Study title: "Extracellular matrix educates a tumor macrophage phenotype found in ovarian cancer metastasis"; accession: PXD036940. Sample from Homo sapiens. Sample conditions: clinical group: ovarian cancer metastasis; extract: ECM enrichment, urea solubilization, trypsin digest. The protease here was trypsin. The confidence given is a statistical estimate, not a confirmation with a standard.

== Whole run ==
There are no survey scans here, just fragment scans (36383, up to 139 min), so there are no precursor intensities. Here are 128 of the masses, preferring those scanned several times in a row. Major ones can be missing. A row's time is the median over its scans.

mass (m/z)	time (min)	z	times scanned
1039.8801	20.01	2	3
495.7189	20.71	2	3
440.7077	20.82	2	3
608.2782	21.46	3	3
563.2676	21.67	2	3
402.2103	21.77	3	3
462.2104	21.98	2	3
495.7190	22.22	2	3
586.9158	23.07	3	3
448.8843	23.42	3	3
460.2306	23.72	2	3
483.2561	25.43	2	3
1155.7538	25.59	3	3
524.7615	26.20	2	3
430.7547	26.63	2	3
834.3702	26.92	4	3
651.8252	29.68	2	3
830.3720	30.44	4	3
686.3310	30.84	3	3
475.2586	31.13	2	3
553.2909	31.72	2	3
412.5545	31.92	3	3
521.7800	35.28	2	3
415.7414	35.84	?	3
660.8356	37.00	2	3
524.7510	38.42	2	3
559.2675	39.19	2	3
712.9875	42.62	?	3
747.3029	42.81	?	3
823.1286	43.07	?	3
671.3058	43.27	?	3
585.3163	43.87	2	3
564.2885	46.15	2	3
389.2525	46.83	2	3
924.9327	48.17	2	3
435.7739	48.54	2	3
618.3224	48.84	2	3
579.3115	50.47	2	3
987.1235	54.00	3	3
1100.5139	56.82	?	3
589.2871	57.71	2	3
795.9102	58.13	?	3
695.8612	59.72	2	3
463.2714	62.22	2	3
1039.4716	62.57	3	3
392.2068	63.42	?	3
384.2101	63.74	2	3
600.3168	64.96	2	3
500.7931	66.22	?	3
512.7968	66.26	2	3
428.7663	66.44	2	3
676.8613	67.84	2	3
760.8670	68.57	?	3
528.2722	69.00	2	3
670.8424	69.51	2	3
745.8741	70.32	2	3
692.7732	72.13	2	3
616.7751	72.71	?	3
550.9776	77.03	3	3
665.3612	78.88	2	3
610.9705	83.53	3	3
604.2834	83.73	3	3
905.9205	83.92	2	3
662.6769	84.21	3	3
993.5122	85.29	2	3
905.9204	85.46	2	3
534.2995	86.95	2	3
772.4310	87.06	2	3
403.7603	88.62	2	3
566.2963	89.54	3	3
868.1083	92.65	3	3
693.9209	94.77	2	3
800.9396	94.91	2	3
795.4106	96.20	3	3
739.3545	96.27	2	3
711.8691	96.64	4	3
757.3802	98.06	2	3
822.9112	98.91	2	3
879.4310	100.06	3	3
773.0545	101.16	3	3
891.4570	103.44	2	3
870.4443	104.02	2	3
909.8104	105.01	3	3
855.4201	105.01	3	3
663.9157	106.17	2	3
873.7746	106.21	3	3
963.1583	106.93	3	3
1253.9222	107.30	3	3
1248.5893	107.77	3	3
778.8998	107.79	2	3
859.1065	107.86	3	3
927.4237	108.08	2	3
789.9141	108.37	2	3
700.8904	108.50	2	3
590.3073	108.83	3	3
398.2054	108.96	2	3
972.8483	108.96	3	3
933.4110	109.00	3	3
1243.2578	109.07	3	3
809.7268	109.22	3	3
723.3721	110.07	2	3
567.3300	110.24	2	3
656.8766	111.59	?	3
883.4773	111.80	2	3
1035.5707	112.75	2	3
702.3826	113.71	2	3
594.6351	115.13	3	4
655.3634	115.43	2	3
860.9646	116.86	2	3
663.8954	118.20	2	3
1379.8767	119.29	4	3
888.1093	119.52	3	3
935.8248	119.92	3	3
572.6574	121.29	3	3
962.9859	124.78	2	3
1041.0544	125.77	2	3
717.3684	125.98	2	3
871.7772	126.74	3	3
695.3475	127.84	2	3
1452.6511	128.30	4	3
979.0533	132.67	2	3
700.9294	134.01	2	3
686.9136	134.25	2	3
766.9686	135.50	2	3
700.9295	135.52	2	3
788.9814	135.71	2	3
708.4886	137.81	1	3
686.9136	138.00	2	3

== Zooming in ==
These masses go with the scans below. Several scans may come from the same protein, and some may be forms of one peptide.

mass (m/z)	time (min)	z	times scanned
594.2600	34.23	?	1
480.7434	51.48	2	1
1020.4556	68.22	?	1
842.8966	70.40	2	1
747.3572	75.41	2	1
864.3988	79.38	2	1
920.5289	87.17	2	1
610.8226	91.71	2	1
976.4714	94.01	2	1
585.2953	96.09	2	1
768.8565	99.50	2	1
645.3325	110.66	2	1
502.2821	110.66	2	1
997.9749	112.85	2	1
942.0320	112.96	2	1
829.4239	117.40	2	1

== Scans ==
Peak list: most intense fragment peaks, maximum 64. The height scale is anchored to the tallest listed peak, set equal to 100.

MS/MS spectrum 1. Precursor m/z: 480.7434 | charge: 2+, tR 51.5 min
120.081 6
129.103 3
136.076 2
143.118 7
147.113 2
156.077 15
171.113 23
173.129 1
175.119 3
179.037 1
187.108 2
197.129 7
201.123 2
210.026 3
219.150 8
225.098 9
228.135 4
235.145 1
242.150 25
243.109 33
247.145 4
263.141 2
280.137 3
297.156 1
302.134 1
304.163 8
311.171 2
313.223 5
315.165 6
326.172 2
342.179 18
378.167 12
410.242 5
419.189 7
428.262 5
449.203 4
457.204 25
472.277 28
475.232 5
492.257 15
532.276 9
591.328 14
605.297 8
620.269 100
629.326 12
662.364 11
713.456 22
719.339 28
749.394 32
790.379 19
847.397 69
What each peak is: 620.269 -> y5, 847.397 -> y8, 243.109 -> y2, 719.339 -> y6, 457.204 -> y4, 242.150 -> b3, 171.113 -> b2, 790.379 -> y7, 342.179 -> y3, 156.077 -> y1, 378.167 -> internal VYD, 225.098 -> y2-H2O, 143.118 -> a2, 449.203 -> internal AVYD, 228.135 -> internal GAV, 136.076 -> Y immonium, 263.141 -> internal VY, 187.108 -> internal VS, 302.134 -> internal DVS, 235.145 -> internal VY-CO
Proposed sequence: LGAVYDVSH, secure

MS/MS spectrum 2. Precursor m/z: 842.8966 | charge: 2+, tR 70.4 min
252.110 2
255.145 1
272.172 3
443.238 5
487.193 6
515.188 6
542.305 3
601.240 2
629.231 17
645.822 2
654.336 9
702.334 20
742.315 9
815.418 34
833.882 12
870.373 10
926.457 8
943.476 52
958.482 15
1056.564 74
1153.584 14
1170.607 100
What each peak is: 1170.607 -> y10, 1056.564 -> y9, 943.476 -> y8, 815.418 -> y7, 702.334 -> y6, 629.231 -> b5, 1153.584 -> y10-NH3, 833.882 -> prec-H2O 2+, 870.373 -> b7, 654.336 -> y11 2+, 742.315 -> b6, 926.457 -> y8-NH3, 487.193 -> a4, 515.188 -> b4, 443.238 -> y4, 272.172 -> y2, 542.305 -> y5, 645.822 -> y11-NH3 2+, 252.110 -> internal HN, 601.240 -> a5, 255.145 -> y2-NH3
Proposed sequence: DFDHNLQLC(cam)VGNPR, secure

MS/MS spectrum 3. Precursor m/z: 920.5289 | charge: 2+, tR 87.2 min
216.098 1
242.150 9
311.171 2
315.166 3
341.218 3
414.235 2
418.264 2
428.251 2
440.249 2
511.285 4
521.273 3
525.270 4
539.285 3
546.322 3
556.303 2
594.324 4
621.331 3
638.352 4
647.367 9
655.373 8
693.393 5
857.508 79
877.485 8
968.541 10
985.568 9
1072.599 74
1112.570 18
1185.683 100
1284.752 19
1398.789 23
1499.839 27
What each peak is: 1185.683 -> y11, 857.508 -> y8, 1072.599 -> y10, 1499.839 -> y14, 1398.789 -> y13, 1284.752 -> y12, 968.541 -> y9-NH3, 242.150 -> b2, 647.367 -> y6, 985.568 -> y9, 655.373 -> b6, 638.352 -> b6-NH3, 511.285 -> internal PLTQA, 315.166 -> internal VTN, 539.285 -> b5-NH3, 341.218 -> b3, 546.322 -> y5, 418.264 -> y4, 428.251 -> internal TNVL, 414.235 -> internal VTNV, 440.249 -> internal QPLT, 556.303 -> b5, 216.098 -> internal TN
Proposed sequence: LQVTNVLSQPLTQATVK, secure

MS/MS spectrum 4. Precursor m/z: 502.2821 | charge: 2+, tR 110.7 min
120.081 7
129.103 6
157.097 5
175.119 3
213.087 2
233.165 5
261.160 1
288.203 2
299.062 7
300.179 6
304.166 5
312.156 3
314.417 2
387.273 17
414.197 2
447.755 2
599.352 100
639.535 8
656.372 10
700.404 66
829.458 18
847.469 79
What each peak is: 599.352 -> y5, 847.469 -> y7, 700.404 -> y6, 387.273 -> y3, 120.081 -> F immonium, 129.103 -> a1, 300.179 -> y5 2+, 157.097 -> b1, 304.166 -> b2, 312.156 -> internal PDV, 175.119 -> y1, 288.203 -> y2, 213.087 -> internal PD
Proposed sequence: (carb)-LFTPDVIR, probable

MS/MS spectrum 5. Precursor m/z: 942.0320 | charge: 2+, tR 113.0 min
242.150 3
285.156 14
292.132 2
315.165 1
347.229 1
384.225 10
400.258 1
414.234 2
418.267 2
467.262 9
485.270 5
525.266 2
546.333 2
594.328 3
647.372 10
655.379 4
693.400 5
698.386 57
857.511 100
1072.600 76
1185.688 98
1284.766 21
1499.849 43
Against scan 3, this peptide measures about 43.01 Da heavier. The peaks in common include that scan's y4, y6, y8, y10, y11, y12 and y14. Shifted by that mass: that scan's b2 to 285.156, b3 to 384.225, b6 to 698.386.
What each peak is: 857.511 -> y8, 1185.688 -> y11, 1072.600 -> y10, 698.386 -> b6, 1499.849 -> y14, 1284.766 -> y12, 285.156 -> b2, 384.225 -> b3, 647.372 -> y6, 467.262 -> b4-H2O, 485.270 -> b4, 414.234 -> internal VTNV, 418.267 -> y4, 347.229 -> y3, 400.258 -> y4-H2O, 315.165 -> internal VTN
Proposed sequence: (carb)-LQVTNVLSQPLTQATVK, probable

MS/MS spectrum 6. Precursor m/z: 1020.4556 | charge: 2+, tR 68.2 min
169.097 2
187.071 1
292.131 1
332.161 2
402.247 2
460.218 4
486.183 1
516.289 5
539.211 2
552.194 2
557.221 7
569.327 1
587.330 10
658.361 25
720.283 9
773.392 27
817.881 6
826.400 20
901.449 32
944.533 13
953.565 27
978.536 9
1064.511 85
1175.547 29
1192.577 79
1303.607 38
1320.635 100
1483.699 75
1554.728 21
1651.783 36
What each peak is: 1320.635 -> y11, 1064.511 -> y9, 1192.577 -> y10, 1483.699 -> y12, 1303.607 -> y11-NH3, 1651.783 -> y14, 901.449 -> y8, 1175.547 -> y10-NH3, 773.392 -> y7, 658.361 -> y6, 1554.728 -> y13, 826.400 -> y14 2+, 587.330 -> y5, 720.283 -> b7, 557.221 -> b6, 817.881 -> y14-NH3 2+, 516.289 -> y4, 460.218 -> internal PAYQ, 332.161 -> internal PAY, 402.247 -> y3, 539.211 -> b6-H2O, 169.097 -> internal PA, 486.183 -> b5, 292.131 -> internal YQ, 187.071 -> b2
Proposed sequence: GESDPAYQQYQDAANNLR, secure

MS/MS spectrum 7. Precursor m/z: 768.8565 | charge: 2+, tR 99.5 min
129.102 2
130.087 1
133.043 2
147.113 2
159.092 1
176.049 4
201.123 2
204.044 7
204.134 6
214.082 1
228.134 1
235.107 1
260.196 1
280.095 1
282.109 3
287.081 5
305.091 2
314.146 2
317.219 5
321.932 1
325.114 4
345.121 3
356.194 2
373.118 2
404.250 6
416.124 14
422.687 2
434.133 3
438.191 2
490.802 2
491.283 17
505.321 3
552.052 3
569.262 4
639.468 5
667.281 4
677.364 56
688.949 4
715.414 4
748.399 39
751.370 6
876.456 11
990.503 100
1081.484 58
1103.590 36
What each peak is: 990.503 -> y9, 677.364 -> y6, 748.399 -> y7, 1103.590 -> y10, 491.283 -> y5, 416.124 -> b3-H2O, 876.456 -> y8, 204.044 -> b1, 404.250 -> y4, 204.134 -> y2, 287.081 -> b2-H2O, 317.219 -> y3, 176.049 -> a1, 434.133 -> b3, 133.043 -> C(cam) immonium, 305.091 -> b2, 356.194 -> internal LNQ, 147.113 -> y1, 201.123 -> internal SL, 129.102 -> y1-H2O, 314.146 -> internal NQA, 159.092 -> W immonium, 228.134 -> internal LN, 130.087 -> y1-NH3
Proposed sequence: (carb)-C(cam)TELNQAWSSLGK, probable

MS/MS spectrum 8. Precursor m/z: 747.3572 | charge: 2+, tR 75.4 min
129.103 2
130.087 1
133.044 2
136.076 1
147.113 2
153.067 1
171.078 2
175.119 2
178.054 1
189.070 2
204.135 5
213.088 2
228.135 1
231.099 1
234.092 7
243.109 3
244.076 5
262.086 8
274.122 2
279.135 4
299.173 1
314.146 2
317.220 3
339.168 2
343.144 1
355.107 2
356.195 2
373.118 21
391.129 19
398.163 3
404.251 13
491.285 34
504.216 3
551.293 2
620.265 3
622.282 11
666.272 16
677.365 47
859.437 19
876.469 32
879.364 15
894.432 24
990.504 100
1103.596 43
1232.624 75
Relative to scan 7, the neutral mass is about 43.00 Da lighter. Shared peaks include scan 7's y1, y2, y3, y4, y5, y6, y9 and y10. Shifted by that mass: that scan's b2 to 262.086, b3 to 391.129.
What each peak is: 990.504 -> y9, 1232.624 -> y11, 677.365 -> y6, 1103.596 -> y10, 491.285 -> y5, 373.118 -> b3-H2O, 859.437 -> y8-NH3, 391.129 -> b3, 404.251 -> y4, 262.086 -> b2, 234.092 -> a2, 204.135 -> y2, 244.076 -> b2-H2O, 317.220 -> y3, 504.216 -> b4, 243.109 -> internal NQ, 274.122 -> internal WS, 133.044 -> a1, 356.195 -> internal LNQ, 314.146 -> internal NQA, 129.103 -> y1-H2O, 213.088 -> internal TE-H2O, 147.113 -> y1, 231.099 -> internal TE, 130.087 -> y1-NH3, 228.135 -> internal LN
Proposed sequence: C(cam)TELNQAWSSLGK, secure

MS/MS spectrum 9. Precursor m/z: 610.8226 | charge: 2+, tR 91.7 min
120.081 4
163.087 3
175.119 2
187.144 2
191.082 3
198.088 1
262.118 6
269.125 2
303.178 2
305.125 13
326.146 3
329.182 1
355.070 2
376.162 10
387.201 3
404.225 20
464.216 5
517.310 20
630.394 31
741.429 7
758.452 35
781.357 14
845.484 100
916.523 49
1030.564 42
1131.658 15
What each peak is: 845.484 -> y7, 916.523 -> y8, 1030.564 -> y9, 758.452 -> y6, 630.394 -> y5, 517.310 -> y4, 404.225 -> y3, 305.125 -> b2, 376.162 -> b3, 741.429 -> y6-NH3, 120.081 -> F immonium, 163.087 -> a1, 191.082 -> b1, 387.201 -> y3-NH3, 175.119 -> y1, 303.178 -> y2, 329.182 -> internal SQL
Proposed sequence: (carb)-FNASQLITQR, probable

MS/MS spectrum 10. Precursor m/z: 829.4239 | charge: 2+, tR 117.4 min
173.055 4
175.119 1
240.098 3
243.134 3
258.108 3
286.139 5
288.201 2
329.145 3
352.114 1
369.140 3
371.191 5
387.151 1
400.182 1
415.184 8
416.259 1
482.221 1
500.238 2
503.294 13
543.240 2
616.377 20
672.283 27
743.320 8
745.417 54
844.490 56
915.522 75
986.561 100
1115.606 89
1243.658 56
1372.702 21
What each peak is: 986.561 -> y9, 1115.606 -> y10, 915.522 -> y8, 844.490 -> y7, 1243.658 -> y11, 745.417 -> y6, 672.283 -> b5, 1372.702 -> y12, 616.377 -> y5, 503.294 -> y4, 415.184 -> b3, 743.320 -> b6, 286.139 -> b2, 371.191 -> internal IEQ, 173.055 -> b1, 369.140 -> internal EQE-H2O, 240.098 -> internal EQ-H2O, 329.145 -> internal QEA, 258.108 -> internal EQ, 243.134 -> internal IE, 500.238 -> internal IEQE, 288.201 -> y2, 543.240 -> b4, 416.259 -> y3, 175.119 -> y1, 387.151 -> internal EQE, 400.182 -> internal QEAA
Proposed sequence: (carb)-EIEQEAAVELSQLR, probable

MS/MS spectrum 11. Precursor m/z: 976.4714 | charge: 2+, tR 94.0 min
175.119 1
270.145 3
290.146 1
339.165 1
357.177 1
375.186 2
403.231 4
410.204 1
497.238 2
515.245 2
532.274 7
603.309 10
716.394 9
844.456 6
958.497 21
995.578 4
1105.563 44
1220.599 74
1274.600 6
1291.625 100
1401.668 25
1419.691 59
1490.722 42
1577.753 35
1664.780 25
What each peak is: 1291.625 -> y11, 1220.599 -> y10, 1419.691 -> y12, 1105.563 -> y9, 1490.722 -> y13, 1577.753 -> y14, 1664.780 -> y15, 1401.668 -> y12-H2O, 958.497 -> y8, 603.309 -> y5, 716.394 -> y6, 532.274 -> y4, 844.456 -> y7, 1274.600 -> y11-NH3, 403.231 -> y3, 270.145 -> b3-H2O, 515.245 -> b6-H2O, 375.186 -> b4, 175.119 -> y1, 357.177 -> b4-H2O, 290.146 -> y2
Proposed sequence: SSLSSAQADFNQLAELDR, secure

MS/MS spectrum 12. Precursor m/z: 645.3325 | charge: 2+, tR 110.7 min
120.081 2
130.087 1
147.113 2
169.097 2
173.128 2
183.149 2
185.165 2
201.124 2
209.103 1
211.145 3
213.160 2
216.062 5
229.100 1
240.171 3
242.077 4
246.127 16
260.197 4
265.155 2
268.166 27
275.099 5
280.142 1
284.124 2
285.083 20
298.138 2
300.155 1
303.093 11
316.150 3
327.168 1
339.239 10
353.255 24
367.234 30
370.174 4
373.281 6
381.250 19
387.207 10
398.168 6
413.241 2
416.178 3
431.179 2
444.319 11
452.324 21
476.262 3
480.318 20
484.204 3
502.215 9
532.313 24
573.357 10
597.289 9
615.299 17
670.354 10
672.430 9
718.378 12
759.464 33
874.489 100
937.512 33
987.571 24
What each peak is: 874.489 -> y8, 759.464 -> y7, 987.571 -> y9, 285.083 -> b3-H2O, 444.319 -> y4, 303.093 -> b3, 573.357 -> y5, 672.430 -> y6, 398.168 -> b4-H2O, 373.281 -> y3, 216.062 -> b2, 275.099 -> a3, 260.197 -> y2, 316.150 -> internal DSL, 416.178 -> b4, 147.113 -> y1, 173.128 -> internal SL-CO, 431.179 -> internal DSLD, 413.241 -> internal VEAL, 201.124 -> internal SL, 298.138 -> internal DSL-H2O, 300.155 -> internal VEA, 130.087 -> y1-NH3
Proposed sequence: (carb)-GDSLDSVEALIK, uncertain / (carb)-GDSLDSVEALLK, uncertain
I/L variants: identical fragment masses.

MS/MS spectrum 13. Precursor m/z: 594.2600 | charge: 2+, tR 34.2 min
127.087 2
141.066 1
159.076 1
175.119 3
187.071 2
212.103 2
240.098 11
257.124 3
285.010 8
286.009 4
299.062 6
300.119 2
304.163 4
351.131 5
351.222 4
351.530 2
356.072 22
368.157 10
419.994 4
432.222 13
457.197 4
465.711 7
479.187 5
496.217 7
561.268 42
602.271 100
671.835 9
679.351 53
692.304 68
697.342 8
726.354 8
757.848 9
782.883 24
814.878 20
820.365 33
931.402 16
What each peak is: 692.304 -> y5, 561.268 -> y4, 820.365 -> y6, 931.402 -> y7-NH3, 432.222 -> y3, 240.098 -> b2, 368.157 -> b3, 465.711 -> y7-H2O 2+, 496.217 -> b4, 351.131 -> b3-NH3, 479.187 -> b4-NH3, 304.163 -> y2, 175.119 -> y1, 257.124 -> internal QQ, 212.103 -> a2
Proposed sequence: (pyro)-QQQQMEQER, secure

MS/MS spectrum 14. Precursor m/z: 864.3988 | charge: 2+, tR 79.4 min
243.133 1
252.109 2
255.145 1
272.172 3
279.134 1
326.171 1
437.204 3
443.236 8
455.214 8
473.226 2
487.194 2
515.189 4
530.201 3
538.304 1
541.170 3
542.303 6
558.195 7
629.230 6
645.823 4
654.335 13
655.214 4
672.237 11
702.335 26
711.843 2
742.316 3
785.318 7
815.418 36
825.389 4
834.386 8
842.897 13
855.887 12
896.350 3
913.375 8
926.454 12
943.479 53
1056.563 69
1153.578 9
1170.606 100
Relative to scan 2, this peptide measures about 43.00 Da heavier. Shared peaks include that scan's y4, y5, y6, y7, y8, y9, y10 and y11 2+. Moved by the same mass: scan 2's b4 to 558.195, b5 to 672.237, b6 to 785.318, b7 to 913.375.
What each peak is: 1170.606 -> y10, 1056.563 -> y9, 943.479 -> y8, 815.418 -> y7, 702.335 -> y6, 654.335 -> y11 2+, 855.887 -> prec-NH3 2+, 926.454 -> y8-NH3, 672.237 -> b5, 1153.578 -> y10-NH3, 913.375 -> b7, 443.236 -> y4, 785.318 -> b6, 558.195 -> b4, 542.303 -> y5, 655.214 -> b5-NH3, 645.823 -> y11-NH3 2+, 896.350 -> b7-NH3, 272.172 -> y2, 530.201 -> a4, 711.843 -> y12 2+, 252.109 -> internal HN, 255.145 -> y2-NH3
Proposed sequence: (carb)-DFDHNLQLC(cam)VGNPR, probable

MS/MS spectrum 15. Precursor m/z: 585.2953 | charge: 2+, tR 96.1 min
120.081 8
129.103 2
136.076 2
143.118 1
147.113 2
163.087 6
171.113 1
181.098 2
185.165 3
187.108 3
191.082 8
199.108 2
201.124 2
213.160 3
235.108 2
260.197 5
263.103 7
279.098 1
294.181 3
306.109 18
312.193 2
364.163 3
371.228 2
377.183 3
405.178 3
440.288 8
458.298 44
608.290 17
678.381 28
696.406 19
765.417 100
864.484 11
What each peak is: 765.417 -> y7, 458.298 -> y4, 678.381 -> y6, 306.109 -> b2, 864.484 -> y8, 120.081 -> F immonium, 191.082 -> b1, 440.288 -> y4-H2O, 163.087 -> a1, 260.197 -> y2, 294.181 -> internal PTI-H2O, 187.108 -> internal VS, 377.183 -> a3, 405.178 -> b3, 147.113 -> y1, 312.193 -> internal PTI, 136.076 -> Y immonium, 199.108 -> internal PT, 129.103 -> y1-H2O, 181.098 -> internal PT-H2O, 171.113 -> internal PT-CO
Proposed sequence: (carb)-FDVSGYPTIK, uncertain / (carb)-FDVSGYPTLK, uncertain
I/L variants: identical fragment masses.

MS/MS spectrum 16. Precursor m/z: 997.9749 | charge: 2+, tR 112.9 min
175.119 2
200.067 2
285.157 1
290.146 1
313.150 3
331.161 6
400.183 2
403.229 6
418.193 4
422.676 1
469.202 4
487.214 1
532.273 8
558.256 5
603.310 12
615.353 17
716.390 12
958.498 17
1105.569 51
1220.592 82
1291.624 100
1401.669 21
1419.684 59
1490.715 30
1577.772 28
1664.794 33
Relative to scan 11, the neutral mass is about 43.01 Da heavier. Shared peaks include that scan's y8, y9, y10, y11, y12, y13, y14 and y15. Shifted by that mass: that scan's b4 to 418.193.
What each peak is: 1291.624 -> y11, 1220.592 -> y10, 1419.684 -> y12, 1105.569 -> y9, 1664.794 -> y15, 1490.715 -> y13, 1577.772 -> y14, 1401.669 -> y12-H2O, 958.498 -> y8, 716.390 -> y6, 603.310 -> y5, 532.273 -> y4, 331.161 -> b3, 403.229 -> y3, 558.256 -> b6-H2O, 418.193 -> b4, 313.150 -> b3-H2O, 175.119 -> y1, 400.183 -> b4-H2O, 200.067 -> b2-H2O, 487.214 -> b5-H2O, 290.146 -> y2
Proposed sequence: (carb)-SSLSSAQADFNQLAELDR, probable

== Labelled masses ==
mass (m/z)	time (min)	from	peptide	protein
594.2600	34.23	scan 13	(pyro)-QQQQMEQER	PLEC
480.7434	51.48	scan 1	LGAVYDVSH	LRPPRC
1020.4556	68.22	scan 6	GESDPAYQQYQDAANNLR	PDIA4
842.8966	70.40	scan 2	DFDHNLQLC(cam)VGNPR	CMA1
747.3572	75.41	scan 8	C(cam)TELNQAWSSLGK	SPTAN1
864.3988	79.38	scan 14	(carb)-DFDHNLQLC(cam)VGNPR	CMA1
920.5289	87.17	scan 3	LQVTNVLSQPLTQATVK	RPN2
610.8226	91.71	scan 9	(carb)-FNASQLITQR	PHB2
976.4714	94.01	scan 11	SSLSSAQADFNQLAELDR	SPTAN1
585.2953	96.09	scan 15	(carb)-FDVSGYPTIK (I or L uncertain)	PDIA4
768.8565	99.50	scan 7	(carb)-C(cam)TELNQAWSSLGK	SPTAN1
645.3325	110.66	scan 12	(carb)-GDSLDSVEALIK (I or L uncertain)	SPTAN1
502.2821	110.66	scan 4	(carb)-LFTPDVIR	ME2
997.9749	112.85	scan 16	(carb)-SSLSSAQADFNQLAELDR	SPTAN1
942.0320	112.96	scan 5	(carb)-LQVTNVLSQPLTQATVK	RPN2
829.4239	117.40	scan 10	(carb)-EIEQEAAVELSQLR	UQCRFS1

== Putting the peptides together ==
- Scans 6 and 15: 2 peptides of Protein disulfide-isomerase A4 (PDIA4, P13667). These scans cover residues 132-141 and 314-331 of its 645 residues.
- Scans 7, 8, 11, 12 and 16: 3 peptides of Spectrin alpha chain, non-erythrocytic 1 (SPTAN1, Q13813). These scans cover residues 496-507, 1314-1326 and 2138-2155 of its 2472 residues.